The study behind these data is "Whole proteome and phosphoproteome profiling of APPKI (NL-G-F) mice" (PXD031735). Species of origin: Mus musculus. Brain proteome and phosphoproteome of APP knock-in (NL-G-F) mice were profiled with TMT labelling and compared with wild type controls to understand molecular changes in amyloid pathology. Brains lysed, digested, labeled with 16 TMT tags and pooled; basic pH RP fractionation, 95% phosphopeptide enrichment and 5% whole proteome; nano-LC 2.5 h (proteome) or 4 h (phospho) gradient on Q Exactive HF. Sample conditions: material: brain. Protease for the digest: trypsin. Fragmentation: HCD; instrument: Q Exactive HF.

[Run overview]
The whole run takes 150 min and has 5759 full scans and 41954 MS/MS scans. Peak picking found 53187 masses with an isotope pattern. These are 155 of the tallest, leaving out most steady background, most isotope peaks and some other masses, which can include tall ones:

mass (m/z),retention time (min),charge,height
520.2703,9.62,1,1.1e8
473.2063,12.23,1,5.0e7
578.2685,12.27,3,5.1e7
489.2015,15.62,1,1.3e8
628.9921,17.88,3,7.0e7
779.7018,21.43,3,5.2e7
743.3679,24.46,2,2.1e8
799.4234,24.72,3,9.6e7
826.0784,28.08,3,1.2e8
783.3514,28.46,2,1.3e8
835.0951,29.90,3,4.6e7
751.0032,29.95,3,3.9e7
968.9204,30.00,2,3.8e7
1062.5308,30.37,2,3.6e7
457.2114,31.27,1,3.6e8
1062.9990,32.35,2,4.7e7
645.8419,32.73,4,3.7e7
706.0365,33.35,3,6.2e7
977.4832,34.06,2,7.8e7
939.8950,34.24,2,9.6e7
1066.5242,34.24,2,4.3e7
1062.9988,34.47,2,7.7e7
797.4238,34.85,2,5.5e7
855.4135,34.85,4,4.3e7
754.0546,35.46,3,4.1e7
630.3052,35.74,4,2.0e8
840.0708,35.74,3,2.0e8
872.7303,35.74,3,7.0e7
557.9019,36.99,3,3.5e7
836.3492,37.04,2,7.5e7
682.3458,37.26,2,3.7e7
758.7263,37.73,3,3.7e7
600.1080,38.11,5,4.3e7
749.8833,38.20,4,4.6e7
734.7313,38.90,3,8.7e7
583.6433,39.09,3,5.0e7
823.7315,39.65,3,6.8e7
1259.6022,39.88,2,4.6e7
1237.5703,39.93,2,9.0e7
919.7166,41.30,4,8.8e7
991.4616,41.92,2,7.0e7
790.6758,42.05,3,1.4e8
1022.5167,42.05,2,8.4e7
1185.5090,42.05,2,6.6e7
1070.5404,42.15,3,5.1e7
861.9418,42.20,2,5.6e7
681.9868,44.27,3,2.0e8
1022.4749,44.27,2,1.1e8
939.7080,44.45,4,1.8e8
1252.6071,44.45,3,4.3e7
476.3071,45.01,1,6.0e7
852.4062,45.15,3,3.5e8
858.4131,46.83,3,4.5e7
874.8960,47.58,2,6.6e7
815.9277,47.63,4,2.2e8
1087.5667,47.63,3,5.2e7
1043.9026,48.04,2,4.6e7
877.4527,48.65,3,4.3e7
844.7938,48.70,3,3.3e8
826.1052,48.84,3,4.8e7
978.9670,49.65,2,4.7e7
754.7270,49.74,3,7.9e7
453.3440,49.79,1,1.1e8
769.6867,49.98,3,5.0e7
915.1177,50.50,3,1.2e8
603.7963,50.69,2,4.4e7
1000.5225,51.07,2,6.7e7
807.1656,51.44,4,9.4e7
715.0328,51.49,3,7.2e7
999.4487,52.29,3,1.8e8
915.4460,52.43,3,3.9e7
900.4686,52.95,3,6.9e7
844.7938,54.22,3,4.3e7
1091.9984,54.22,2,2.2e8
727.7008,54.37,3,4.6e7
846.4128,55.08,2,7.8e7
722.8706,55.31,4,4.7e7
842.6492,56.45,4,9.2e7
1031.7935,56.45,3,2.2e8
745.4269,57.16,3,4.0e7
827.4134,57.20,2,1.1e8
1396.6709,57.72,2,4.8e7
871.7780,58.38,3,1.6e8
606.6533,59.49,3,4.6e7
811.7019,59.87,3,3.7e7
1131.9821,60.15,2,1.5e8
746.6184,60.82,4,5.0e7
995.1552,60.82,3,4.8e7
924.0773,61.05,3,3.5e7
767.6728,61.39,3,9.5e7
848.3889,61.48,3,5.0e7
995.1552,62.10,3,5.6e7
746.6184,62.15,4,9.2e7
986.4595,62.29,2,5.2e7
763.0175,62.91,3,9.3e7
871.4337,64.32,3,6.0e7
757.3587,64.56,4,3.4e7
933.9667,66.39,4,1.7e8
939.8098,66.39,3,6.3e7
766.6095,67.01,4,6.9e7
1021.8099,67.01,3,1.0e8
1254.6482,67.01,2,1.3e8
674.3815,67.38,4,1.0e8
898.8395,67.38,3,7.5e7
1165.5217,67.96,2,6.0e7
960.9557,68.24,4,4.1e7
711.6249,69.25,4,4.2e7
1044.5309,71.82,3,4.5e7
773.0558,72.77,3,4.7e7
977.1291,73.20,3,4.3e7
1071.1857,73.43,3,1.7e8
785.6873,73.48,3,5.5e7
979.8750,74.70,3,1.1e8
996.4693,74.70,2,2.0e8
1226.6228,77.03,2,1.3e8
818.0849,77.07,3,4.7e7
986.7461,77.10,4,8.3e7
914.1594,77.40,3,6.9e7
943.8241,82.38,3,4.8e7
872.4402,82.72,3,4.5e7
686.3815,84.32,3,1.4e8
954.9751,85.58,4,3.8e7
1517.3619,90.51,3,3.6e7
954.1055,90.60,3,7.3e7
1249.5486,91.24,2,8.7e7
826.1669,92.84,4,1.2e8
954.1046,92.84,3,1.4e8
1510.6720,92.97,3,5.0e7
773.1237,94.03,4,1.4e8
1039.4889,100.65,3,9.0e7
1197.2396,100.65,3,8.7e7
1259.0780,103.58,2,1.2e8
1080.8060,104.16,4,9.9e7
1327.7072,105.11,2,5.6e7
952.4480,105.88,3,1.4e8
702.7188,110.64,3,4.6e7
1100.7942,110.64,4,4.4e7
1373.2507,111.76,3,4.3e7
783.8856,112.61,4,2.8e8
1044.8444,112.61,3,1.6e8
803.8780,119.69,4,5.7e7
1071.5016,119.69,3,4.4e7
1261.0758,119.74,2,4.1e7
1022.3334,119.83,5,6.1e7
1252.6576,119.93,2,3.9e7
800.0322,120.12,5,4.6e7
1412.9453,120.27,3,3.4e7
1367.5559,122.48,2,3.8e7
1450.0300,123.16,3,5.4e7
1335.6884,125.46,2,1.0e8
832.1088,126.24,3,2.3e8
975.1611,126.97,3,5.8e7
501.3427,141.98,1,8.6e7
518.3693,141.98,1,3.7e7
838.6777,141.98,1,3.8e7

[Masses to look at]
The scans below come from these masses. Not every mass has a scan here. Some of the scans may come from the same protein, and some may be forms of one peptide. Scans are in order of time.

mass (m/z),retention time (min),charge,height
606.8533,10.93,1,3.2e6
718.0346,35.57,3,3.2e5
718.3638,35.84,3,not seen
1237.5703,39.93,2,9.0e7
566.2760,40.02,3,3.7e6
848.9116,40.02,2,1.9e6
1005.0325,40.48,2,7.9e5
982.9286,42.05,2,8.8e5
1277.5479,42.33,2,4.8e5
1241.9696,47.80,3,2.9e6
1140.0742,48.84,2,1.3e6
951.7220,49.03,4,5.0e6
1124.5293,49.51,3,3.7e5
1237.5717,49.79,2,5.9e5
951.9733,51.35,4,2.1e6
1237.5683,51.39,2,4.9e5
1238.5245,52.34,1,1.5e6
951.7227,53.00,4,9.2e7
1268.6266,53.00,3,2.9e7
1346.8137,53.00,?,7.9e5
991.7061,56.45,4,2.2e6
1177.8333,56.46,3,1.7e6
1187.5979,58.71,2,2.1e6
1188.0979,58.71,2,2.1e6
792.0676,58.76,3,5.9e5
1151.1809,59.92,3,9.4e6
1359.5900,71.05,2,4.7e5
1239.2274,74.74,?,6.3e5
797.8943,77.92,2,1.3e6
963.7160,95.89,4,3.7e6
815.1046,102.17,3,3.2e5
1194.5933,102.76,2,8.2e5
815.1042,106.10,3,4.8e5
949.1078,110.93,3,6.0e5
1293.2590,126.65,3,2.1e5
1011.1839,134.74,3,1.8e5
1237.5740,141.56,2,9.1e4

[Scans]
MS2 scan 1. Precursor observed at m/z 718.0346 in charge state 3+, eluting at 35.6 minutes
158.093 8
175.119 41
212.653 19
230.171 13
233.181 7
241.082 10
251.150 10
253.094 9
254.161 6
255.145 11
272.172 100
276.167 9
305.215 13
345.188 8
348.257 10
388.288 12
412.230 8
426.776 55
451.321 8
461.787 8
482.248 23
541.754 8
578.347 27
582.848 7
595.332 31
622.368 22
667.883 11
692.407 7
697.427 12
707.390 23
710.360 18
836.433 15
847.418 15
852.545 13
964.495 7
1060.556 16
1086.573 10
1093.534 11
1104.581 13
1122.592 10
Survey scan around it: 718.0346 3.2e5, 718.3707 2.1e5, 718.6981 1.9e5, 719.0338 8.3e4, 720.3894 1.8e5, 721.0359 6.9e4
Assigned peaks: 175.119 y1; 272.172 y2; 852.545 b2; 426.776 b2++; 582.848 b5++; 158.093 y1-NH3; 254.161 y2-H2O; 255.145 y2-NH3; 412.230 y4-H3PO4; 622.368 y6-H3PO4; 667.883 b7-H3PO4++; 305.215 tag ion
Match: (+304.21)-K(+304.21)DPSQTS(+79.97)PLGT(+79.97)PR (prob. 0.80) / (+304.21)-K(+304.21)DPSQT(+79.97)SPLGT(+79.97)PR (prob. 0.10)
The site of the modification is ambiguous.

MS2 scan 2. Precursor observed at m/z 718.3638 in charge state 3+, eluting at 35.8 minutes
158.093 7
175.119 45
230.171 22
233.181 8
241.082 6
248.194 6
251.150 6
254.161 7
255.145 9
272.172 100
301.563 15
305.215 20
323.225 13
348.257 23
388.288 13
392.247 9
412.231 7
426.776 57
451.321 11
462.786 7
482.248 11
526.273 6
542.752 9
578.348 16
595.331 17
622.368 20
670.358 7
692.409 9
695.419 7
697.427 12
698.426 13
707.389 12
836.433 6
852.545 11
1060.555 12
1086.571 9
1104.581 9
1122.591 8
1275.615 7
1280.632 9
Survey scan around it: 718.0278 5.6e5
Assigned peaks: 175.119 y1; 272.172 y2; 852.545 b2; 426.776 b2++; 158.093 y1-NH3; 254.161 y2-H2O; 255.145 y2-NH3; 412.231 y4-H3PO4; 622.368 y6-H3PO4; 305.215 tag ion
Match: (+304.21)-K(+304.21)DPSQTS(+79.97)PLGT(+79.97)PR at M+1 (prob. 0.35)

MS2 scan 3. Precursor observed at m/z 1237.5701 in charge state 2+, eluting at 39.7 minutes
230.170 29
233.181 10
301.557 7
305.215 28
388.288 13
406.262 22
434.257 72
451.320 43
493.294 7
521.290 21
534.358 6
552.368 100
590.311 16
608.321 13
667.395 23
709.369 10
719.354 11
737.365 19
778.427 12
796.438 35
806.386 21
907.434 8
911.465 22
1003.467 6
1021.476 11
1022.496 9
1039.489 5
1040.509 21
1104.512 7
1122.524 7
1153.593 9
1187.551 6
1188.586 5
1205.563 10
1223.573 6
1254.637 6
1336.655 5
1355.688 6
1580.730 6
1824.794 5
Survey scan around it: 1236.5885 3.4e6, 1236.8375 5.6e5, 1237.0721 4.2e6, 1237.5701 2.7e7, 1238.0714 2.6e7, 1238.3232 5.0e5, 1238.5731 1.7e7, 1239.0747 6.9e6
Assigned peaks: 451.320 y1; 552.368 y2; 667.395 y3; 796.438 y4; 911.465 y5; 1040.509 y6; 1153.593 y7; 1254.637 y8; 1355.688 y9; 434.257 b1; 521.290 b2; 608.321 b3; 737.365 b4; 534.358 y2-H2O; 778.427 y4-H2O; 1022.496 y6-H2O; 590.311 b3-H2O; 719.354 b4-H2O; 806.386 b5-H3PO4; 907.434 b6-H3PO4; 1021.476 b7-H3PO4; 1122.524 b8-H3PO4; 1223.573 b9-H3PO4; 1336.655 b10-H3PO4; 1580.730 b12-H3PO4; 1824.794 b14-H3PO4; 406.262 a1; 493.294 a2; 709.369 a4; 1188.586 p-H3PO4++; 305.215 tag ion
Match: (+304.21)-ESSES(+79.97)TNTTIEDEDTK(+304.21) (prob. 0.60) / (+304.21)-ESSEST(+79.97)NTTIEDEDTK(+304.21) (prob. 0.25) / (+304.21)-ESSESTNT(+79.97)TIEDEDTK(+304.21) (prob. 0.15)
The site of the modification is ambiguous.

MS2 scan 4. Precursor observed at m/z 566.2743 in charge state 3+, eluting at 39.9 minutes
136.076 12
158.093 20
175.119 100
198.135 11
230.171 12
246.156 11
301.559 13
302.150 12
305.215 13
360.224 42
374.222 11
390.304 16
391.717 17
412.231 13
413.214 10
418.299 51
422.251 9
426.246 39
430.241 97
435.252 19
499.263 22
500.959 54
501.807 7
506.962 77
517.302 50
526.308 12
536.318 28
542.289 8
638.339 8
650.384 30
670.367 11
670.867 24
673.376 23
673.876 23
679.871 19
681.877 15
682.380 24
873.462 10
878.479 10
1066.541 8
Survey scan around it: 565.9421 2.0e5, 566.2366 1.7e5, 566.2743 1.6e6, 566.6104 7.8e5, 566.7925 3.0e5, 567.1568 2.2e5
Assigned peaks: 175.119 y1; 246.156 y2; 430.241 y4; 418.299 b1; 158.093 y1-NH3; 412.231 y4-H2O; 413.214 y4-NH3; 499.263 y5-H3PO4; 426.246 y8-H3PO4++; 650.384 b3-H3PO4; 501.807 b6-H3PO4++; 542.289 b6-NH3++; 390.304 a1; 136.076 Y immonium; 305.215 tag ion
Match: (+304.21)-IYS(+79.97)PVRS(+79.97)PSAR (prob. 0.90)

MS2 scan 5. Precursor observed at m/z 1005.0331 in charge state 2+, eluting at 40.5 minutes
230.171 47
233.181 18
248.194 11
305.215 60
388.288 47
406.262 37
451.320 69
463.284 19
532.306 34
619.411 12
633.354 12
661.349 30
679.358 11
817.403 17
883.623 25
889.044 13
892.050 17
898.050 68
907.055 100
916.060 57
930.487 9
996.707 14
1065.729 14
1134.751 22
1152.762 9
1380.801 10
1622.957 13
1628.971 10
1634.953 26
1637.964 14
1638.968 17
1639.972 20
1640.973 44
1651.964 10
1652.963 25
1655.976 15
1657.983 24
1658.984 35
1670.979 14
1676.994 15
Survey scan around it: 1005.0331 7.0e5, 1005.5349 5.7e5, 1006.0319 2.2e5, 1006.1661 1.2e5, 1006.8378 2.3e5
Assigned peaks: 451.320 y1; 883.623 y2; 996.707 y3; 406.262 b1; 463.284 b2; 1065.729 y4-H3PO4; 1152.762 y5-H3PO4; 532.306 b3-H3PO4; 661.349 b4-H3PO4; 305.215 tag ion
Match: (+304.21)-TGS(+79.97)ESS(+79.97)LK(+304.21)K(+304.21) (prob. 0.70) / (+304.21)-TGSES(+79.97)S(+79.97)LK(+304.21)K(+304.21) (prob. 0.20)
The site of the modification is ambiguous.

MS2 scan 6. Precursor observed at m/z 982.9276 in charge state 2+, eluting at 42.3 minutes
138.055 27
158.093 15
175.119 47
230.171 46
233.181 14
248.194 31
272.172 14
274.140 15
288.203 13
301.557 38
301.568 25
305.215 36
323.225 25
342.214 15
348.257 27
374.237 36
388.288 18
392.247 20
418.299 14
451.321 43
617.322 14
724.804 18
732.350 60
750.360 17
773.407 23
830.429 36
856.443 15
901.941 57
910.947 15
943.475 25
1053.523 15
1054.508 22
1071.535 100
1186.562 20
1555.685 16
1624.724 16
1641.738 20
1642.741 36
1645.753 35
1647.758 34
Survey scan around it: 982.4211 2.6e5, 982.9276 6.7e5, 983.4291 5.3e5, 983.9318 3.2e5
Assigned peaks: 175.119 y1; 288.203 y2; 773.407 y6; 158.093 y1-NH3; 856.443 y7-CH4SO; 943.475 y8-CH4SO; 1071.535 y9-CH4SO; 1186.562 y10-CH4SO; 617.322 b3-H3PO4; 732.350 b4-H3PO4; 305.215 tag ion
Match: (+304.21)-S(+79.97)NEDQSM(+15.99)GNWQIR (prob. 0.70) / (+304.21)-SNEDQS(+79.97)M(+15.99)GNWQIR (prob. 0.20)
The site of the modification is ambiguous.

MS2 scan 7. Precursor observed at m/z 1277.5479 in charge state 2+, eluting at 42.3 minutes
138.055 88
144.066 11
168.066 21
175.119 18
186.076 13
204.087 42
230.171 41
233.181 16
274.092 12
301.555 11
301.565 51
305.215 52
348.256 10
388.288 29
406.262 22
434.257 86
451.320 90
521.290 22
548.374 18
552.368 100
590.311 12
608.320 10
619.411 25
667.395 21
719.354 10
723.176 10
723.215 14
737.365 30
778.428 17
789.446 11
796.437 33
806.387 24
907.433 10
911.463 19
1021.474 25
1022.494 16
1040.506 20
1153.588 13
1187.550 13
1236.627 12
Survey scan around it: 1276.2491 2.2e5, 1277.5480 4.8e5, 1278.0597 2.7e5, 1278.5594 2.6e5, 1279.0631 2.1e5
Assigned peaks: 451.320 y1; 552.368 y2; 667.395 y3; 796.437 y4; 911.463 y5; 1040.506 y6; 1153.588 y7; 434.257 b1; 521.290 b2; 608.320 b3; 737.365 b4; 778.428 y4-H2O; 1022.494 y6-H2O; 1236.627 y8-H3PO4; 590.311 b3-H2O; 719.354 b4-H2O; 806.387 b5-H3PO4; 907.433 b6-H3PO4; 1021.474 b7-H3PO4; 406.262 a1; 305.215 tag ion
Match: (+304.21)-ESSES(+79.97)TNTT(+79.97)IEDEDTK(+304.21) (prob. 0.50) / (+304.21)-ESSEST(+79.97)NTT(+79.97)IEDEDTK(+304.21) (prob. 0.20) / (+304.21)-ESSESTNT(+79.97)T(+79.97)IEDEDTK(+304.21) (prob. 0.10) / (+304.21)-ESSES(+79.97)TNT(+79.97)TIEDEDTK(+304.21) (prob. 0.05)
The site of the modification is ambiguous.

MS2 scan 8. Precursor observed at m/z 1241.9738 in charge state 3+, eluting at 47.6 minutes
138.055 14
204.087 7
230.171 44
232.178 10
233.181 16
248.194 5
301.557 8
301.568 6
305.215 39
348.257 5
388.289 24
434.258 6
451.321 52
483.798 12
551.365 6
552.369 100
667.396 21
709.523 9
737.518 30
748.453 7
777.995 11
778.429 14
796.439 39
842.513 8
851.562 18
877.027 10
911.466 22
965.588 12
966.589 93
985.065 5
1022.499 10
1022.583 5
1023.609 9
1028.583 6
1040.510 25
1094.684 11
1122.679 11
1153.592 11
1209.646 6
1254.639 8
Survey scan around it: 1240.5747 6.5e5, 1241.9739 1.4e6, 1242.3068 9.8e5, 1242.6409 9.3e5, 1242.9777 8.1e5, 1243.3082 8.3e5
Assigned peaks: 451.321 y1; 552.369 y2; 667.396 y3; 796.439 y4; 911.466 y5; 1040.510 y6; 1153.592 y7; 1254.639 y8; 737.518 b1; 851.562 b2; 966.589 b3; 483.798 b3++; 1023.609 b4; 1122.679 b5; 777.995 b6++; 842.513 b7++; 778.429 y4-H2O; 1022.499 y6-H2O; 877.027 b8-H3PO4++; 985.065 b10-H3PO4++; 1028.583 b11-H3PO4++; 709.523 a1; 1094.684 a5; 305.215 tag ion
Match: (+304.21)-K(+304.21)NDGVK(+304.21)ES(+79.97)SESTNTTIEDEDTK(+304.21) (prob. 0.85) / (+304.21)-K(+304.21)NDGVK(+304.21)ESS(+79.97)ESTNTTIEDEDTK(+304.21) (prob. 0.10)
The site of the modification is ambiguous.

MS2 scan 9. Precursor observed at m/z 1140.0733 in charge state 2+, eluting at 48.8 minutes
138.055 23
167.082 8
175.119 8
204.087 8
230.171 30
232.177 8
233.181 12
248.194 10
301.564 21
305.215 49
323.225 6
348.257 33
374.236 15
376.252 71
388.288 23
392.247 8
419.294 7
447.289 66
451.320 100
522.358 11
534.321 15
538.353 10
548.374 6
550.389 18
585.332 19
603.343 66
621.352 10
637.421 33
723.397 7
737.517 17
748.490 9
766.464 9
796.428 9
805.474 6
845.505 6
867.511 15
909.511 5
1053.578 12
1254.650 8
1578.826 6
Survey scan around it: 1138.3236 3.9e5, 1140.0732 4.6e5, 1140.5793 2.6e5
Assigned peaks: 451.320 y1; 550.389 y2; 637.421 y3; 766.464 y4; 867.511 y5; 1053.578 y7; 1254.650 y9; 1578.826 y12; 376.252 b1; 447.289 b2; 534.321 b3; 603.343 b4-H3PO4; 348.257 a1; 419.294 a2; 305.215 tag ion
Match: (+304.21)-AASS(+79.97)PNLSNGETESVK(+304.21) (prob. 0.98)

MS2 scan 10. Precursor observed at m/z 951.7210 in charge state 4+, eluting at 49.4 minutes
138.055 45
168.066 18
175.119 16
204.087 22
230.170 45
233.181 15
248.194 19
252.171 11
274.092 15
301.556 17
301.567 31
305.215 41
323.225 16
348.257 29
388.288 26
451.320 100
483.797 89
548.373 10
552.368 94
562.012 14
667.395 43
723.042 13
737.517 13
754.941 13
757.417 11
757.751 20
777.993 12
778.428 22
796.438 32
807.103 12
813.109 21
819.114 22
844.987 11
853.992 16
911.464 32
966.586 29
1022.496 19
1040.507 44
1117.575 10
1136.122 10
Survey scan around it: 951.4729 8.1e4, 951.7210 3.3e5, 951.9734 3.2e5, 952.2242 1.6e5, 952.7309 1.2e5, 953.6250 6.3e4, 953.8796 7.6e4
Assigned peaks: 451.320 y1; 552.368 y2; 667.395 y3; 796.438 y4; 911.464 y5; 1040.507 y6; 737.517 b1; 966.586 b3; 483.797 b3++; 777.993 b6++; 562.012 b7+++; 778.428 y4-H2O; 1022.496 y6-H2O; 1136.122 b13-H3PO4++; 305.215 tag ion
Match: (+304.21)-K(+304.21)NDGVK(+304.21)ES(+79.97)SESTNT(+79.97)TIEDEDTK(+304.21) (prob. 0.15) / (+304.21)-K(+304.21)NDGVK(+304.21)ESSES(+79.97)TNT(+79.97)TIEDEDTK(+304.21) (prob. 0.10) / (+304.21)-K(+304.21)NDGVK(+304.21)ESS(+79.97)ESTNT(+79.97)TIEDEDTK(+304.21) (prob. 0.10) / (+304.21)-K(+304.21)NDGVK(+304.21)ES(+79.97)SESTNTT(+79.97)IEDEDTK(+304.21) (prob. 0.10)
The site of the modification is ambiguous.

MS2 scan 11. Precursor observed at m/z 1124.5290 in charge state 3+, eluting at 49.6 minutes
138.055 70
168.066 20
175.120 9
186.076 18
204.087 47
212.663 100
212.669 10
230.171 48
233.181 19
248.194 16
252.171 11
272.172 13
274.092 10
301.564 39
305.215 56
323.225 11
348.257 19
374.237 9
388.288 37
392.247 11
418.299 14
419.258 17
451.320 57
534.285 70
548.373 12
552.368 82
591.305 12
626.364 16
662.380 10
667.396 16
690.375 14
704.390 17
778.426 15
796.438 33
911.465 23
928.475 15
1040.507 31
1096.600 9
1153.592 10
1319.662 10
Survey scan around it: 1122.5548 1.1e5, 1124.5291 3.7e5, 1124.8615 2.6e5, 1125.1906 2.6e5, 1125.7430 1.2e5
Assigned peaks: 451.320 y1; 552.368 y2; 667.396 y3; 796.438 y4; 911.465 y5; 1040.507 y6; 1153.592 y7; 419.258 b1; 534.285 b2; 591.305 b3; 690.375 b4; 626.364 b6++; 778.426 y4-H2O; 704.390 b8-H3PO4++; 662.380 a4; 305.215 tag ion
Match: (+304.21)-NDGVK(+304.21)ESS(+79.97)ES(+79.97)TNTTIEDEDTK(+304.21) (prob. 0.20) / (+304.21)-NDGVK(+304.21)ESS(+79.97)ESTNTT(+79.97)IEDEDTK(+304.21) (prob. 0.15) / (+304.21)-NDGVK(+304.21)ESS(+79.97)EST(+79.97)NTTIEDEDTK(+304.21) (prob. 0.15) / (+304.21)-NDGVK(+304.21)ESS(+79.97)ESTNT(+79.97)TIEDEDTK(+304.21) (prob. 0.15)
The site of the modification is ambiguous.

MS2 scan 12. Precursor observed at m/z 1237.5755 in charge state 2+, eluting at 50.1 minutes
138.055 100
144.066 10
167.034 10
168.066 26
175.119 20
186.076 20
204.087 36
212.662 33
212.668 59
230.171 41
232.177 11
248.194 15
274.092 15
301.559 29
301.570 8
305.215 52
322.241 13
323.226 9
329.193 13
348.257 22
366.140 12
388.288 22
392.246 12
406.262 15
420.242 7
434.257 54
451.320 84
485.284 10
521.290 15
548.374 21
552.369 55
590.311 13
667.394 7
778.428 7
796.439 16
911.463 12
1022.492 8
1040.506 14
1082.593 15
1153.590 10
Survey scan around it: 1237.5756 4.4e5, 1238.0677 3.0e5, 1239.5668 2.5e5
Compared with scan 8, the neutral mass is about 1249.76 Da lighter. The peaks in common include that scan's y1, y2, y3, y4, y5, y6 and y7.
Assigned peaks: 451.320 y1; 552.369 y2; 667.394 y3; 796.439 y4; 911.463 y5; 1040.506 y6; 1153.590 y7; 434.257 b1; 521.290 b2; 778.428 y4-H2O; 1022.492 y6-H2O; 590.311 b3-H3PO4; 406.262 a1; 305.215 tag ion
Match: (+304.21)-ESS(+79.97)ESTNTTIEDEDTK(+304.21) (prob. 0.60) / (+304.21)-ESSES(+79.97)TNTTIEDEDTK(+304.21) (prob. 0.25) / (+304.21)-ESSEST(+79.97)NTTIEDEDTK(+304.21) (prob. 0.05)
The site of the modification is ambiguous.

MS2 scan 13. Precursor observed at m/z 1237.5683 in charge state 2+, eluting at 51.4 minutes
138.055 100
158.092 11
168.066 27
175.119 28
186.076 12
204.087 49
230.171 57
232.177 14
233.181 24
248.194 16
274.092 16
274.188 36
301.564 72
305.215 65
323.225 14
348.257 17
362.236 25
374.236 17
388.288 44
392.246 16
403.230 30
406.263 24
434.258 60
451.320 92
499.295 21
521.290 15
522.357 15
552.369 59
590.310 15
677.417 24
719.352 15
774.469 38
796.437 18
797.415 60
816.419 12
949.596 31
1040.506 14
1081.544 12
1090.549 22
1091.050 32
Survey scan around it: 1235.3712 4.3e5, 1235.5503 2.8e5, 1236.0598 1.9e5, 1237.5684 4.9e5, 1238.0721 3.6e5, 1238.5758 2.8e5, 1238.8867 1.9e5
Against scan 8, the neutral mass is about 1249.78 Da lighter. Recurring here: scan 8's y1, y2, y4 and y6.
Assigned peaks: 451.320 y1; 552.369 y2; 796.437 y4; 1040.506 y6; 434.258 b1; 521.290 b2; 590.310 b3-H3PO4; 719.352 b4-H3PO4; 406.263 a1; 305.215 tag ion
Match: (+304.21)-ESS(+79.97)ESTNTTIEDEDTK(+304.21) (prob. 0.60) / (+304.21)-ESSES(+79.97)TNTTIEDEDTK(+304.21) (prob. 0.30) / (+304.21)-ESSEST(+79.97)NTTIEDEDTK(+304.21) (prob. 0.05)
The site of the modification is ambiguous.

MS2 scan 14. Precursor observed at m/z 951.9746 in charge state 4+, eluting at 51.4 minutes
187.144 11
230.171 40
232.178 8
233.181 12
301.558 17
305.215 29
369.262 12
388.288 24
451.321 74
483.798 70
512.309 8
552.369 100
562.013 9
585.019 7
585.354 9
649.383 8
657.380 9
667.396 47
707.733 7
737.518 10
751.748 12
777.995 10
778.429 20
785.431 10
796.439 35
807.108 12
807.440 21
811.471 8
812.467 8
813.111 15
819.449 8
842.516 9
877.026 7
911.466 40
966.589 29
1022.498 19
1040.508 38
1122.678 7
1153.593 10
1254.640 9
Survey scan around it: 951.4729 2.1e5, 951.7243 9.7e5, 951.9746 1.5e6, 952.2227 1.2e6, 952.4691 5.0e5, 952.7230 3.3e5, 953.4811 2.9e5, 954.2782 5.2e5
Assigned peaks: 451.321 y1; 552.369 y2; 667.396 y3; 796.439 y4; 911.466 y5; 1040.508 y6; 1153.593 y7; 1254.640 y8; 737.518 b1; 369.262 b1++; 966.589 b3; 483.798 b3++; 512.309 b4++; 1122.678 b5; 777.995 b6++; 842.516 b7++; 562.013 b7+++; 649.383 y3-H2O; 778.429 y4-H2O; 1022.498 y6-H2O; 877.026 b8-H3PO4++; 305.215 tag ion
Match: (+304.21)-K(+304.21)NDGVK(+304.21)ES(+79.97)SES(+79.97)TNTTIEDEDTK(+304.21) at M+1 (prob. 0.25) / (+304.21)-K(+304.21)NDGVK(+304.21)ES(+79.97)S(+79.97)ESTNTTIEDEDTK(+304.21) at M+1 (prob. 0.25) / (+304.21)-K(+304.21)NDGVK(+304.21)ES(+79.97)SEST(+79.97)NTTIEDEDTK(+304.21) at M+1 (prob. 0.15) / (+304.21)-K(+304.21)NDGVK(+304.21)ES(+79.97)SESTNT(+79.97)TIEDEDTK(+304.21) at M+1 (prob. 0.10)
The site of the modification is ambiguous.

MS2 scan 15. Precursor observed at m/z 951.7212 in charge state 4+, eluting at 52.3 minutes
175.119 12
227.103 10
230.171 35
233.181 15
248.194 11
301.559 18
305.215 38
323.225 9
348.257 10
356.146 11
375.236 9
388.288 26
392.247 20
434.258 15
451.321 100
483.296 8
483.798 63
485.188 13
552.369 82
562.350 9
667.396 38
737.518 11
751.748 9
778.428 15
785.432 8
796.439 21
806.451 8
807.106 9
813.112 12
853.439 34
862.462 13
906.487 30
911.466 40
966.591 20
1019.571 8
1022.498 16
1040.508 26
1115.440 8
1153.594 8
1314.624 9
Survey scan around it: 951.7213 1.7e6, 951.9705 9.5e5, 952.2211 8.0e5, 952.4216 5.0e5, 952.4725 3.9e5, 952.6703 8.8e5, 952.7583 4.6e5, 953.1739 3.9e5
Assigned peaks: 451.321 y1; 552.369 y2; 667.396 y3; 796.439 y4; 911.466 y5; 1040.508 y6; 1153.594 y7; 737.518 b1; 966.591 b3; 483.798 b3++; 778.428 y4-H2O; 1022.498 y6-H2O; 562.350 int K(+304.21)E; 305.215 tag ion
Match: (+304.21)-K(+304.21)NDGVK(+304.21)ES(+79.97)S(+79.97)ESTNTTIEDEDTK(+304.21) (prob. 0.10) / (+304.21)-K(+304.21)NDGVK(+304.21)ES(+79.97)SES(+79.97)TNTTIEDEDTK(+304.21) (prob. 0.10) / (+304.21)-K(+304.21)NDGVK(+304.21)ESS(+79.97)ES(+79.97)TNTTIEDEDTK(+304.21) (prob. 0.10) / (+304.21)-K(+304.21)NDGVK(+304.21)ESSES(+79.97)T(+79.97)NTTIEDEDTK(+304.21) (prob. 0.05)
The site of the modification is ambiguous.

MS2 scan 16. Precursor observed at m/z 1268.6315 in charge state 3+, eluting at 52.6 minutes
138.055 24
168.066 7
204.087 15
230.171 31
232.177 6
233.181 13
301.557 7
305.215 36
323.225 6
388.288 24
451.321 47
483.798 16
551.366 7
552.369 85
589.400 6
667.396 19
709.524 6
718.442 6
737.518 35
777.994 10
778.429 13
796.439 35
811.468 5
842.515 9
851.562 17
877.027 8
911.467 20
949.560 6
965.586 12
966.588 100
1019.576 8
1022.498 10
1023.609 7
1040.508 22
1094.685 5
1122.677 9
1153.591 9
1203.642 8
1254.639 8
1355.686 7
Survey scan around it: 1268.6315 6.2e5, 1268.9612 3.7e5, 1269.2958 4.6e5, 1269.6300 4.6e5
Assigned peaks: 451.321 y1; 552.369 y2; 667.396 y3; 796.439 y4; 911.467 y5; 1040.508 y6; 1153.591 y7; 1254.639 y8; 1355.686 y9; 737.518 b1; 851.562 b2; 966.588 b3; 483.798 b3++; 1023.609 b4; 1122.677 b5; 777.994 b6++; 842.515 b7++; 778.429 y4-H2O; 1022.498 y6-H2O; 949.560 b3-NH3; 877.027 b8-H3PO4++; 709.524 a1; 1094.685 a5; 589.400 int GVK(+304.21); 718.442 int GVK(+304.21)E; 305.215 tag ion
Match: (+304.21)-K(+304.21)NDGVK(+304.21)ES(+79.97)SES(+79.97)TNTTIEDEDTK(+304.21) (prob. 0.35) / (+304.21)-K(+304.21)NDGVK(+304.21)ES(+79.97)S(+79.97)ESTNTTIEDEDTK(+304.21) (prob. 0.35) / (+304.21)-K(+304.21)NDGVK(+304.21)ES(+79.97)SEST(+79.97)NTTIEDEDTK(+304.21) (prob. 0.15)
The site of the modification is ambiguous.

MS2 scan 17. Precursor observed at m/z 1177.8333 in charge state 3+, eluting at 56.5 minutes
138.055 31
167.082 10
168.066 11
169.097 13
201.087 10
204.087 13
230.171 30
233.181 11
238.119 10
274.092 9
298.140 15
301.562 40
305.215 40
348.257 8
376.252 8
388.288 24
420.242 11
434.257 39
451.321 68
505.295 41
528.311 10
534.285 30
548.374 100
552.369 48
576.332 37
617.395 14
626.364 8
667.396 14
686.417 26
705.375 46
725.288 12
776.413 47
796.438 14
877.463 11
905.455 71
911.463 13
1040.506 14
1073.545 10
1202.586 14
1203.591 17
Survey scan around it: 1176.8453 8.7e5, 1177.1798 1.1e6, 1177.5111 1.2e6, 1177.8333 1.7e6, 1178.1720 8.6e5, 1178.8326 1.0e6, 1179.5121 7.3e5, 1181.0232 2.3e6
Assigned peaks: 451.321 y1; 552.369 y2; 667.396 y3; 796.438 y4; 911.463 y5; 1040.506 y6; 534.285 b2; 626.364 b6++; 305.215 tag ion
Match: (+304.21)-NDGVK(+304.21)ES(+79.97)S(+79.97)ES(+79.97)TNTT(+79.97)IEDEDTK(+304.21) (prob. 0.10) / (+304.21)-NDGVK(+304.21)ES(+79.97)S(+79.97)ES(+79.97)TNT(+79.97)TIEDEDTK(+304.21) (prob. 0.05) / (+304.21)-NDGVK(+304.21)ESS(+79.97)ES(+79.97)TNT(+79.97)T(+79.97)IEDEDTK(+304.21) (prob. 0.05) / (+304.21)-NDGVK(+304.21)ESS(+79.97)ES(+79.97)T(+79.97)NTT(+79.97)IEDEDTK(+304.21) (prob. 0.05)
The site of the modification is ambiguous.

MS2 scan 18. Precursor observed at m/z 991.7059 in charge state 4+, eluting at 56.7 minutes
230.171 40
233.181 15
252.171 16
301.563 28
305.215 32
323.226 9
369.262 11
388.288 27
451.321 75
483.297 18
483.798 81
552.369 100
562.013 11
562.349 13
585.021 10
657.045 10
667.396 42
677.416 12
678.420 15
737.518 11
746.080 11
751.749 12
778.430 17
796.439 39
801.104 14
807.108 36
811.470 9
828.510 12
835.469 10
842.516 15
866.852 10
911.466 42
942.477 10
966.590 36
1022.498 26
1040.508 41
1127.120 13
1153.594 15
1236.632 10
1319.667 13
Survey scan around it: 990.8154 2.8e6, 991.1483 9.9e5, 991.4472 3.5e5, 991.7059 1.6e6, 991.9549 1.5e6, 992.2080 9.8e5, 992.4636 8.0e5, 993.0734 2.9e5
Assigned peaks: 451.321 y1; 552.369 y2; 667.396 y3; 796.439 y4; 911.466 y5; 1040.508 y6; 1153.594 y7; 737.518 b1; 369.262 b1++; 966.590 b3; 483.798 b3++; 842.516 b7++; 562.013 b7+++; 778.430 y4-H2O; 1022.498 y6-H2O; 1236.632 y8-H3PO4; 562.349 int K(+304.21)E; 305.215 tag ion
Match: (+304.21)-K(+304.21)NDGVK(+304.21)ES(+79.97)S(+79.97)ES(+79.97)TNTT(+79.97)IEDEDTK(+304.21) (prob. 0.15) / (+304.21)-K(+304.21)NDGVK(+304.21)ESS(+79.97)ES(+79.97)T(+79.97)NTT(+79.97)IEDEDTK(+304.21) (prob. 0.10) / (+304.21)-K(+304.21)NDGVK(+304.21)ES(+79.97)S(+79.97)EST(+79.97)NTT(+79.97)IEDEDTK(+304.21) (prob. 0.10) / (+304.21)-K(+304.21)NDGVK(+304.21)ES(+79.97)SES(+79.97)T(+79.97)NTT(+79.97)IEDEDTK(+304.21) (prob. 0.10)
The site of the modification is ambiguous.

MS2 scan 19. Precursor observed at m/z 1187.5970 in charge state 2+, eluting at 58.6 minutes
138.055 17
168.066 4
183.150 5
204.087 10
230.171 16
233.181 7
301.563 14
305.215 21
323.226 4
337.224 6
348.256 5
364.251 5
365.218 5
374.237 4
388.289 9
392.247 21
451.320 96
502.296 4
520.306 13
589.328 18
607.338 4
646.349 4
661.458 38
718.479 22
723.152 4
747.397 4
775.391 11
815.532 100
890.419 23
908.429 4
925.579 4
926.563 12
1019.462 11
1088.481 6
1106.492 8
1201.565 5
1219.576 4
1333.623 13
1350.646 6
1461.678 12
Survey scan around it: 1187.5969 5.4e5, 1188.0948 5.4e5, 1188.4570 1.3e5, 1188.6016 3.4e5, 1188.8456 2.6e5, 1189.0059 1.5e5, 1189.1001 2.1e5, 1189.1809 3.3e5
Assigned peaks: 451.320 y1; 661.458 y3; 718.479 y4; 815.532 y5; 392.247 b1; 520.306 b2; 926.563 y6-NH3; 502.296 b2-H2O; 589.328 b3-H3PO4; 646.349 b4-H3PO4; 775.391 b5-H3PO4; 890.419 b6-H3PO4; 1019.462 b7-H3PO4; 1106.492 b8-H3PO4; 1219.576 b9-H3PO4; 1333.623 b10-H3PO4; 1461.678 b11-H3PO4; 364.251 a1; 365.218 int PGPI; 305.215 tag ion
Match: (+304.21)-SQS(+79.97)GEDESLNQPGPIK(+304.21) (prob. 0.90) / (+304.21)-SQSGEDES(+79.97)LNQPGPIK(+304.21) (prob. 0.05)
The site of the modification is ambiguous.

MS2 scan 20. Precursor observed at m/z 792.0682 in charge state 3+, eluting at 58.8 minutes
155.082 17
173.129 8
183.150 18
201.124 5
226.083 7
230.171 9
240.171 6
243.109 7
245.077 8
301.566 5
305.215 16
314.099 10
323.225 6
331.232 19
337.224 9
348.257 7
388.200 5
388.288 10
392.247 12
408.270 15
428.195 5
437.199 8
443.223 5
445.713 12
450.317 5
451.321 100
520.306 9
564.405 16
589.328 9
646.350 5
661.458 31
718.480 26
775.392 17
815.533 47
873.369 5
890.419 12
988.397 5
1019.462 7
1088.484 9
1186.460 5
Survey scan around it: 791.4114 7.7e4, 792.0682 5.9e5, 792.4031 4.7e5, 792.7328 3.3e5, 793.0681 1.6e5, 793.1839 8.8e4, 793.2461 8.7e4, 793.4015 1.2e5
The same neutral mass as scan 19, in a different charge state and at about the same time. Recurring here: scan 19's b1, b2, y1, y3, y4 and y5.
Assigned peaks: 451.321 y1; 564.405 y2; 661.458 y3; 331.232 y3++; 718.480 y4; 815.533 y5; 408.270 y5++; 392.247 b1; 520.306 b2; 873.369 b5; 988.397 b6; 589.328 b3-H3PO4; 646.350 b4-H3PO4; 775.392 b5-H3PO4; 890.419 b6-H3PO4; 1019.462 b7-H3PO4; 1186.460 b8-H2O; 155.082 int PG; 173.129 int SL-CO; 201.124 int SL; 243.109 int NQ; 245.077 int ED; 443.223 int SLNQ; 305.215 tag ion
Match: (+304.21)-SQS(+79.97)GEDESLNQPGPIK(+304.21) (prob. 0.99)

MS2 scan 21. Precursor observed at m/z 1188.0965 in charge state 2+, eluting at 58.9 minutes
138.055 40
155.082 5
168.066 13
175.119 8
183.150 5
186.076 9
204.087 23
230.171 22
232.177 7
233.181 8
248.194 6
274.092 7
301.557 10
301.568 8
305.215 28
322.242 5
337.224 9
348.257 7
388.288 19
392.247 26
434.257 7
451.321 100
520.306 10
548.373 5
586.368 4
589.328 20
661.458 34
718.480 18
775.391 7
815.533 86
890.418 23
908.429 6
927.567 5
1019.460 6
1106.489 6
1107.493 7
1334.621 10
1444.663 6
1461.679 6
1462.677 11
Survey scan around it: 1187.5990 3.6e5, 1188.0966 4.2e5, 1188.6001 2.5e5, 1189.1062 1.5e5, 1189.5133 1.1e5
Assigned peaks: 451.321 y1; 661.458 y3; 718.480 y4; 815.533 y5; 392.247 b1; 520.306 b2; 589.328 b3-H3PO4; 775.391 b5-H3PO4; 890.418 b6-H3PO4; 1019.460 b7-H3PO4; 1106.489 b8-H3PO4; 1461.679 b11-H3PO4; 155.082 int PG; 305.215 tag ion; 1107.493 b8-H3PO4 isotope; 1462.677 b11-H3PO4 isotope
Match: (+304.21)-SQS(+79.97)GEDESLNQPGPIK(+304.21) at M+1 (prob. 0.95)

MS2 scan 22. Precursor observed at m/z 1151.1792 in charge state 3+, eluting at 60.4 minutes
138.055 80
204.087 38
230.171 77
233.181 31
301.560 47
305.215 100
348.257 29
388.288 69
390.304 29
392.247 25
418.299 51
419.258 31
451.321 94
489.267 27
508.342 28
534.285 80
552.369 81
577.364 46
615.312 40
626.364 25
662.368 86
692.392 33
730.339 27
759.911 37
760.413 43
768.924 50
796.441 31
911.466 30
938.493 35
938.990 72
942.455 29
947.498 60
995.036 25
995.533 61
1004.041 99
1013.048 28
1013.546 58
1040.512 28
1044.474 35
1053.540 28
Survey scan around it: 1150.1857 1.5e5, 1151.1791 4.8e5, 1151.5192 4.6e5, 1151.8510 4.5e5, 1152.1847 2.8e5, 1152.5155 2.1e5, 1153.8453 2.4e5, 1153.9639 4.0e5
Assigned peaks: 451.321 y1; 552.369 y2; 796.441 y4; 911.466 y5; 1040.512 y6; 419.258 b1; 534.285 b2; 626.364 b6++; 305.215 tag ion
Match: (+304.21)-NDGVK(+304.21)ESS(+79.97)ESTNT(+79.97)T(+79.97)IEDEDTK(+304.21) (prob. 0.10) / (+304.21)-NDGVK(+304.21)ESS(+79.97)ES(+79.97)TNTT(+79.97)IEDEDTK(+304.21) (prob. 0.10) / (+304.21)-NDGVK(+304.21)ESS(+79.97)ES(+79.97)TNT(+79.97)TIEDEDTK(+304.21) (prob. 0.05) / (+304.21)-NDGVK(+304.21)ESS(+79.97)EST(+79.97)NTT(+79.97)IEDEDTK(+304.21) (prob. 0.05)
The site of the modification is ambiguous.

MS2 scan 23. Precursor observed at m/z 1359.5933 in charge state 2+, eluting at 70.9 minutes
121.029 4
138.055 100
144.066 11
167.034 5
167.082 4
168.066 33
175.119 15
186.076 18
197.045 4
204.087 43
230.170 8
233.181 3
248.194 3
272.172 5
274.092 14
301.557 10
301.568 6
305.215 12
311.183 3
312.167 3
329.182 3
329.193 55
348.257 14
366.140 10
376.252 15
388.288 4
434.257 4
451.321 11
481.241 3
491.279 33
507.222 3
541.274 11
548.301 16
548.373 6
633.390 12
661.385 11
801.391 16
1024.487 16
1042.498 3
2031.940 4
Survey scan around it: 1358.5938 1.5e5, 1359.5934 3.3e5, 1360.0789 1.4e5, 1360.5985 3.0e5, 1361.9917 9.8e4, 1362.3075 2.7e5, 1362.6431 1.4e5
Assigned peaks: 175.119 y1; 272.172 y2; 329.193 y3; 541.274 y5; 801.391 y7; 1042.498 y10; 376.252 b1; 491.279 b2; 548.301 b3; 661.385 b4; 311.183 y3-H2O; 312.167 y3-NH3; 1024.487 y10-H2O; 348.257 a1; 633.390 a4; 305.215 tag ion
Match: (+304.21)-AN(+0.98)GLPS(+79.97)GPET(+79.97)ASEPGSPYPDGPR (prob. 0.90)

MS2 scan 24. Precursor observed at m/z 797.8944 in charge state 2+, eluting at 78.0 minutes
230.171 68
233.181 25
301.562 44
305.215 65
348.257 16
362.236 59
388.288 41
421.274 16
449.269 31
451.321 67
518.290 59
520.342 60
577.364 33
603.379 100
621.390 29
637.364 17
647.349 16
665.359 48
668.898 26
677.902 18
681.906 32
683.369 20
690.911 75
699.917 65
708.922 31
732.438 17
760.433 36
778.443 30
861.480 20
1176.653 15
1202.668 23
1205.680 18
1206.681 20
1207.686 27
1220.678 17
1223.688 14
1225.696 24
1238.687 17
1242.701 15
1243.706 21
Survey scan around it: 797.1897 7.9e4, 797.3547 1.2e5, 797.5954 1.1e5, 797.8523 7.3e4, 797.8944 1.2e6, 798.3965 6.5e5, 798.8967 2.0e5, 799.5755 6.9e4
Assigned peaks: 451.321 y1; 362.236 b1; 449.269 b2; 520.342 y2-H3PO4; 621.390 y3-H3PO4; 518.290 b3-H3PO4; 665.359 b4-H3PO4; 778.443 b5-H3PO4; 421.274 a2; 305.215 tag ion
Match: (+304.21)-GSS(+79.97)FLTS(+79.97)K(+304.21) (prob. 0.90) / (+304.21)-GSS(+79.97)FLT(+79.97)SK(+304.21) (prob. 0.05)
The site of the modification is ambiguous.

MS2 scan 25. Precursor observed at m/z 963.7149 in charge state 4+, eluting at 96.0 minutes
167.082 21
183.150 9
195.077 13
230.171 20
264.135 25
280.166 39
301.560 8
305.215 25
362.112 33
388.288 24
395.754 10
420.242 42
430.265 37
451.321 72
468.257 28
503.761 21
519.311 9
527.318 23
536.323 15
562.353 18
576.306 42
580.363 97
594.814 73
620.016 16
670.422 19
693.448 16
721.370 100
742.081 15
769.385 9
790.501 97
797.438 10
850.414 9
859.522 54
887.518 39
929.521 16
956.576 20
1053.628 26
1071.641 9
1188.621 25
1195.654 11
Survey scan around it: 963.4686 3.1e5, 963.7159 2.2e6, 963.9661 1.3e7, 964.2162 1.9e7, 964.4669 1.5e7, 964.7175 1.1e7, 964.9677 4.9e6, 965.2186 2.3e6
Assigned peaks: 451.321 y1; 580.363 y2; 420.242 b1; 519.311 b2; 859.522 b5; 562.353 y2-H2O; 305.215 tag ion
Match: (+304.21)-DVVLQWGEMPTS(+79.97)VAYIRSNQT(+79.97)MGWGEK(+304.21) at M+1 (prob. 0.10) / (+304.21)-DVVLQWGEMPTSVAYIRS(+79.97)NQT(+79.97)MGWGEK(+304.21) at M+1 (prob. 0.10) / (+304.21)-DVVLQWGEMPTS(+79.97)VAYIRS(+79.97)NQTMGWGEK(+304.21) at M+1 (prob. 0.05) / (+304.21)-DVVLQWGEMPT(+79.97)SVAYIRSNQT(+79.97)MGWGEK(+304.21) at M+1 (prob. 0.05)
The site of the modification is ambiguous.

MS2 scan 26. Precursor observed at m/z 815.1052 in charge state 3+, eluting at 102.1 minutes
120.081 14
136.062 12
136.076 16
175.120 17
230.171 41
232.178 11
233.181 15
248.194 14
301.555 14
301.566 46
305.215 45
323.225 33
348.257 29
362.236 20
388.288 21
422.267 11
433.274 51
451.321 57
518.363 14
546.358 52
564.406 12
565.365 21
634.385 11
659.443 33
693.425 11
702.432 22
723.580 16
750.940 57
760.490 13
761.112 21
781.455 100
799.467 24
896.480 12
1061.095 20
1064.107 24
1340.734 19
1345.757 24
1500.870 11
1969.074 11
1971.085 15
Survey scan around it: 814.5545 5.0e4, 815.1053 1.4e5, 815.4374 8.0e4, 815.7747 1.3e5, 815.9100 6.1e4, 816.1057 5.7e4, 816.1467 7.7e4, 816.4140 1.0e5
Assigned peaks: 451.321 y1; 565.365 y3; 799.467 y5; 362.236 b1; 433.274 b2; 546.358 b3; 659.443 b4; 760.490 b5; 634.385 y4-H2O; 781.455 y5-H2O; 896.480 y6-NH3; 518.363 a3; 120.081 F immonium; 305.215 tag ion
Match: (+304.21)-GAILTT(+79.97)M(+15.99)LATRNFSGGK(+304.21) at M+1 (prob. 0.75)

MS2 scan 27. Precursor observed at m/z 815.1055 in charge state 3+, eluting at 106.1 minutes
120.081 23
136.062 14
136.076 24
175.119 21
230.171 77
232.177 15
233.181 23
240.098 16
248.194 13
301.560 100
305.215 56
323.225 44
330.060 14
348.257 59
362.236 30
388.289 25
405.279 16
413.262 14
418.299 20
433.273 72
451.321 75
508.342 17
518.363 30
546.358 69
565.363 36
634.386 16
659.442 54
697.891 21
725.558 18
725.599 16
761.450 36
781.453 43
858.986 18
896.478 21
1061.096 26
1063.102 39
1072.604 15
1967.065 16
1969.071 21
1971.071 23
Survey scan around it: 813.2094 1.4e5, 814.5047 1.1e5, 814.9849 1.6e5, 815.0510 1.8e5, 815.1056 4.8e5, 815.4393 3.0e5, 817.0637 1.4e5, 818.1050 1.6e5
Assigned peaks: 451.321 y1; 508.342 y2; 565.363 y3; 362.236 b1; 433.273 b2; 546.358 b3; 659.442 b4; 634.386 y4-H2O; 781.453 y5-H2O; 896.478 y6-NH3; 405.279 a2; 518.363 a3; 120.081 F immonium; 305.215 tag ion
Match: (+304.21)-GAILTT(+79.97)M(+15.99)LATRNFSGGK(+304.21) at M+1 (prob. 0.35) / (+304.21)-GAILTTM(+15.99)LATRNFS(+79.97)GGK(+304.21) at M+1 (prob. 0.25) / (+304.21)-GAILT(+79.97)TM(+15.99)LATRNFSGGK(+304.21) at M+1 (prob. 0.20) / (+304.21)-GAILT(+79.97)TM(+15.99)LATRN(+0.98)FSGGK(+304.21) (prob. 0.05)

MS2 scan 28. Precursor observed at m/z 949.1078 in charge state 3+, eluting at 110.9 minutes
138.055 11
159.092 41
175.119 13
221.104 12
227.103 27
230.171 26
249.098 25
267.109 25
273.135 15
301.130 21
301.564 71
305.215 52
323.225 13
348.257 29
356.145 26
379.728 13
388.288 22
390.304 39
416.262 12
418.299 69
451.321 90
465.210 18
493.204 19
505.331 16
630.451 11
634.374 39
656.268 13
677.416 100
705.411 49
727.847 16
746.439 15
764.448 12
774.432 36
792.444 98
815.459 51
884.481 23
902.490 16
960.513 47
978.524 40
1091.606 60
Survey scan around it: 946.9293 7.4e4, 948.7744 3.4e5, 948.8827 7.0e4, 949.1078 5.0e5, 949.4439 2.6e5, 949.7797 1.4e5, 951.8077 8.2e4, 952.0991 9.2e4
Assigned peaks: 451.321 y1; 677.416 y3; 764.448 y4; 418.299 b1; 505.331 b2; 634.374 b3; 705.411 b4; 792.444 b5; 978.524 b6; 1091.606 b7; 746.439 y4-H2O; 774.432 b5-H2O; 960.513 b6-H2O; 390.304 a1; 227.103 int PE; 249.098 int EH-H2O; 267.109 int EH; 273.135 int HY-CO; 301.130 int HY; 356.145 int PEE; 493.204 int PEEH; 656.268 int PEEHY; 159.092 W immonium; 305.215 tag ion
Match: (+304.21)-ISEASWLPEEHYS(+79.97)S(+79.97)SPEK(+304.21) at M+1 (prob. 0.30) / (+304.21)-ISEASWLPEEHY(+79.97)S(+79.97)SSPEK(+304.21) at M+1 (prob. 0.20) / (+304.21)-ISEASWLPEEHY(+79.97)SS(+79.97)SPEK(+304.21) at M+1 (prob. 0.15) / (+304.21)-ISEASWLPEEHYS(+79.97)SS(+79.97)PEK(+304.21) at M+1 (prob. 0.10)
The site of the modification is ambiguous.

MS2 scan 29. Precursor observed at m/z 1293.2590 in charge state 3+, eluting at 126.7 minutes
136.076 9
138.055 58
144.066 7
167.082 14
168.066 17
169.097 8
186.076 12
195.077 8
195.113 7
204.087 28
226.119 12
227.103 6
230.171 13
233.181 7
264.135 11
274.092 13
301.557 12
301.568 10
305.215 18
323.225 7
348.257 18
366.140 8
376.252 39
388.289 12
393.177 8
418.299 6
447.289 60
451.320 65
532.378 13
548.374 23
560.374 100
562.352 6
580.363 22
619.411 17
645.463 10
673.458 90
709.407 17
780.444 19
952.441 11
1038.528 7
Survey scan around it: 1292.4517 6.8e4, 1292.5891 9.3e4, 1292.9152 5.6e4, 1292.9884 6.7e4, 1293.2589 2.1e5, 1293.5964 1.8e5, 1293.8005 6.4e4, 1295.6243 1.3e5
Assigned peaks: 451.320 y1; 580.363 y2; 709.407 y3; 780.444 y4; 1038.528 y6; 376.252 b1; 447.289 b2; 560.374 b3; 673.458 b4; 562.352 y2-H2O; 952.441 y15-H3PO4++; 348.257 a1; 532.378 a3; 645.463 a4; 169.097 int PA; 195.113 int PP; 226.119 int PAG; 227.103 int PE; 136.076 Y immonium; 305.215 tag ion
Match: (+304.21)-AALIPAGLSDGQFYS(+79.97)PPESEAGS(+79.97)EEEAEEK(+304.21) at M+1 (prob. 0.25) / (+304.21)-AALIPAGLS(+79.97)DGQFYSPPESEAGS(+79.97)EEEAEEK(+304.21) at M+1 (prob. 0.20) / (+304.21)-AALIPAGLSDGQFYS(+79.97)PPES(+79.97)EAGSEEEAEEK(+304.21) at M+1 (prob. 0.15) / (+304.21)-AALIPAGLS(+79.97)DGQFYSPPES(+79.97)EAGSEEEAEEK(+304.21) at M+1 (prob. 0.10)
The site of the modification is ambiguous.

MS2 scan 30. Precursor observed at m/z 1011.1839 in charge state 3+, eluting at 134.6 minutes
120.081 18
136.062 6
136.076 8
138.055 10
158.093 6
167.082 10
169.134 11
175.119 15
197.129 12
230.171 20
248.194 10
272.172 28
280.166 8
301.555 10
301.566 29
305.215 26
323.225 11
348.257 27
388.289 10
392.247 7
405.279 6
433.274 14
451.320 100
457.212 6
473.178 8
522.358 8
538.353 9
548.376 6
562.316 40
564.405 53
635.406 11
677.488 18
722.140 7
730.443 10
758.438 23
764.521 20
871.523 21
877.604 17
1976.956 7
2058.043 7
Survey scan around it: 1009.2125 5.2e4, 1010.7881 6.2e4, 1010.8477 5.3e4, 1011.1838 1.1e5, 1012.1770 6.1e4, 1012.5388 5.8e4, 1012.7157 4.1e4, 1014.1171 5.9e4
Assigned peaks: 451.320 y1; 564.405 y2; 677.488 y3; 764.521 y4; 877.604 y5; 433.274 b1; 562.316 b2; 758.438 b4; 871.523 b5; 405.279 a1; 730.443 a4; 169.134 int PV-CO; 197.129 int PV; 136.076 Y immonium; 305.215 tag ion
Match: (+304.21)-QEPVIS(+79.97)ESYNGST(+79.97)PSILSLIK(+304.21) at M+1 (prob. 0.20) / (+304.21)-QEPVISES(+79.97)YNGST(+79.97)PSILSLIK(+304.21) at M+1 (prob. 0.10) / (+304.21)-QEPVISESY(+79.97)NGST(+79.97)PSILSLIK(+304.21) at M+1 (prob. 0.05) / (+304.21)-QEPVIS(+79.97)ESYNGSTPS(+79.97)ILSLIK(+304.21) at M+1 (prob. 0.05)
The site of the modification is ambiguous.

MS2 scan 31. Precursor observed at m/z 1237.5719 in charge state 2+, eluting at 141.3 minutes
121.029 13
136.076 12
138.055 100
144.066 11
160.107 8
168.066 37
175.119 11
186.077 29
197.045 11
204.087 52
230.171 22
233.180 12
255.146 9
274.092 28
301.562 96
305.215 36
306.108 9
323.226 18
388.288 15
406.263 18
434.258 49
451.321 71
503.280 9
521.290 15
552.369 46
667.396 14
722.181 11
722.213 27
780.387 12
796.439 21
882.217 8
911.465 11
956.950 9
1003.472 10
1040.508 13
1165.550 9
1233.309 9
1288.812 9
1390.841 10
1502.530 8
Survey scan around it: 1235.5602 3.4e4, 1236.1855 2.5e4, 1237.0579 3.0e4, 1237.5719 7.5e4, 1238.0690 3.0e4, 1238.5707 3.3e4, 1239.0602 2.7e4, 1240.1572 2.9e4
Relative to scan 8, the neutral mass is about 1249.77 Da lighter. Shared peaks include that scan's y1, y2, y3, y4, y5 and y6.
Assigned peaks: 451.321 y1; 552.369 y2; 667.396 y3; 796.439 y4; 911.465 y5; 1040.508 y6; 434.258 b1; 521.290 b2; 503.280 b2-H2O; 406.263 a1; 305.215 tag ion
Match: (+304.21)-ESS(+79.97)ESTNTTIEDEDTK(+304.21) (prob. 0.50) / (+304.21)-ESSES(+79.97)TNTTIEDEDTK(+304.21) (prob. 0.30) / (+304.21)-ESSEST(+79.97)NTTIEDEDTK(+304.21) (prob. 0.05)
The site of the modification is ambiguous.

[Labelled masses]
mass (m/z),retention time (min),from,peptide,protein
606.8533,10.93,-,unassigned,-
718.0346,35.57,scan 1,(+304.21)-K(+304.21)DPSQTS(+79.97)PLGT(+79.97)PR (site uncertain),Plekha6
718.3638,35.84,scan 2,(+304.21)-K(+304.21)DPSQTS(+79.97)PLGT(+79.97)PR at M+1 (only a guess),"Plekha6, if the peptide is right"
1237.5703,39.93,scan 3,(+304.21)-ESSES(+79.97)TNTTIEDEDTK(+304.21) (site uncertain),Camk2a
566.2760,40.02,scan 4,(+304.21)-IYS(+79.97)PVRS(+79.97)PSAR,Plekha6
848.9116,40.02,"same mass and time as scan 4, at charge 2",(+304.21)-IYS(+79.97)PVRS(+79.97)PSAR,Plekha6
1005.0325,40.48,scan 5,(+304.21)-TGS(+79.97)ESS(+79.97)LK(+304.21)K(+304.21) (site uncertain),Dmxl1
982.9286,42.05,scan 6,(+304.21)-S(+79.97)NEDQSM(+15.99)GNWQIR (site uncertain),Lmna
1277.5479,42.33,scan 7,(+304.21)-ESSES(+79.97)TNTT(+79.97)IEDEDTK(+304.21) (site uncertain),Camk2a
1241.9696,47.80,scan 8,(+304.21)-K(+304.21)NDGVK(+304.21)ES(+79.97)SESTNTTIEDEDTK(+304.21) (site uncertain),Camk2a
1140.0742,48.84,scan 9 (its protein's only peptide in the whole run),(+304.21)-AASS(+79.97)PNLSNGETESVK(+304.21),Map4k4 (rests on one peptide)
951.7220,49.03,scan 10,(+304.21)-K(+304.21)NDGVK(+304.21)ES(+79.97)SESTNT(+79.97)TIEDEDTK(+304.21) (only a guess),"Camk2a, if the peptide is right"
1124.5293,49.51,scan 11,(+304.21)-NDGVK(+304.21)ESS(+79.97)ES(+79.97)TNTTIEDEDTK(+304.21) (only a guess),"Camk2a, if the peptide is right"
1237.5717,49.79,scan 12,(+304.21)-ESS(+79.97)ESTNTTIEDEDTK(+304.21) (site uncertain),Camk2a
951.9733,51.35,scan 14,(+304.21)-K(+304.21)NDGVK(+304.21)ES(+79.97)SES(+79.97)TNTTIEDEDTK(+304.21) at M+1 (only a guess),"Camk2a, if the peptide is right"
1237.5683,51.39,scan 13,(+304.21)-ESS(+79.97)ESTNTTIEDEDTK(+304.21) (site uncertain),Camk2a
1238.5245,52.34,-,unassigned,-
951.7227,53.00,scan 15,(+304.21)-K(+304.21)NDGVK(+304.21)ES(+79.97)S(+79.97)ESTNTTIEDEDTK(+304.21) (only a guess),"Camk2a, if the peptide is right"
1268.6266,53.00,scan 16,(+304.21)-K(+304.21)NDGVK(+304.21)ES(+79.97)SES(+79.97)TNTTIEDEDTK(+304.21) (site uncertain),Camk2a
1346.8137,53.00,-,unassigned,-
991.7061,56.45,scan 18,(+304.21)-K(+304.21)NDGVK(+304.21)ES(+79.97)S(+79.97)ES(+79.97)TNTT(+79.97)IEDEDTK(+304.21) (only a guess),"Camk2a, if the peptide is right"
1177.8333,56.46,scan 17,(+304.21)-NDGVK(+304.21)ES(+79.97)S(+79.97)ES(+79.97)TNTT(+79.97)IEDEDTK(+304.21) (only a guess),"Camk2a, if the peptide is right"
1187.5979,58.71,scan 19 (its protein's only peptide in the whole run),(+304.21)-SQS(+79.97)GEDESLNQPGPIK(+304.21) (site uncertain),Pex1 (rests on one peptide)
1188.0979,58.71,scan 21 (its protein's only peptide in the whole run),(+304.21)-SQS(+79.97)GEDESLNQPGPIK(+304.21) at M+1,Pex1 (rests on one peptide)
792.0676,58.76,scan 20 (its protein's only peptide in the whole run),(+304.21)-SQS(+79.97)GEDESLNQPGPIK(+304.21),Pex1 (rests on one peptide)
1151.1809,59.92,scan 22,(+304.21)-NDGVK(+304.21)ESS(+79.97)ESTNT(+79.97)T(+79.97)IEDEDTK(+304.21) (only a guess),"Camk2a, if the peptide is right"
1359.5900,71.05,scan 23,(+304.21)-AN(+0.98)GLPS(+79.97)GPET(+79.97)ASEPGSPYPDGPR,Plekha6
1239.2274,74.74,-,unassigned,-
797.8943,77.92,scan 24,(+304.21)-GSS(+79.97)FLTS(+79.97)K(+304.21) (site uncertain),Dmxl1
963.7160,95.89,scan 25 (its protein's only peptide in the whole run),(+304.21)-DVVLQWGEMPTS(+79.97)VAYIRSNQT(+79.97)MGWGEK(+304.21) at M+1 (only a guess),"Map4k4, if the peptide is right (rests on one peptide)"
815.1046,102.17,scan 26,(+304.21)-GAILTT(+79.97)M(+15.99)LATRNFSGGK(+304.21) at M+1 (uncertain),"Camk2a, if the peptide is right"
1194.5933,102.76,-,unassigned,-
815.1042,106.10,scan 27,(+304.21)-GAILTT(+79.97)M(+15.99)LATRNFSGGK(+304.21) at M+1 (modification uncertain),Camk2a
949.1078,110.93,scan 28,(+304.21)-ISEASWLPEEHYS(+79.97)S(+79.97)SPEK(+304.21) at M+1 (only a guess),"Dmxl1, if the peptide is right"
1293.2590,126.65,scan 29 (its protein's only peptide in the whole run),(+304.21)-AALIPAGLSDGQFYS(+79.97)PPESEAGS(+79.97)EEEAEEK(+304.21) at M+1 (only a guess),"Stard3nl, if the peptide is right (rests on one peptide)"
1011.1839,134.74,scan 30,(+304.21)-QEPVIS(+79.97)ESYNGST(+79.97)PSILSLIK(+304.21) at M+1 (only a guess),"Dmxl1, if the peptide is right"
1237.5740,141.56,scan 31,(+304.21)-ESS(+79.97)ESTNTTIEDEDTK(+304.21) (site uncertain),Camk2a

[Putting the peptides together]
- Scans 1, 4 and 23: 3 peptides of Pleckstrin homology domain-containing family A member 6 (Plekha6, Q7TQG1). These scans cover residues 236-258, 470-480 and 858-870 of its 1173 residues. Scan 2 may belong here too.
- Scans 3, 7, 8, 12, 13, 16, 27 and 31: 3 peptides of Calcium/calmodulin-dependent protein kinase type II subunit alpha (Camk2a, P11798). These scans cover residues 301-317 and 323-344 of its 478 residues. Scans 10, 11, 14, 15, 17, 18, 22 and 26 may belong here too.
- Scans 5 and 24: 2 peptides of DmX-like protein 1 (Dmxl1, Q6PNC0). These scans cover residues 1424-1432 and 1894-1901 of its 3013 residues. Scans 28 and 30 may belong here too.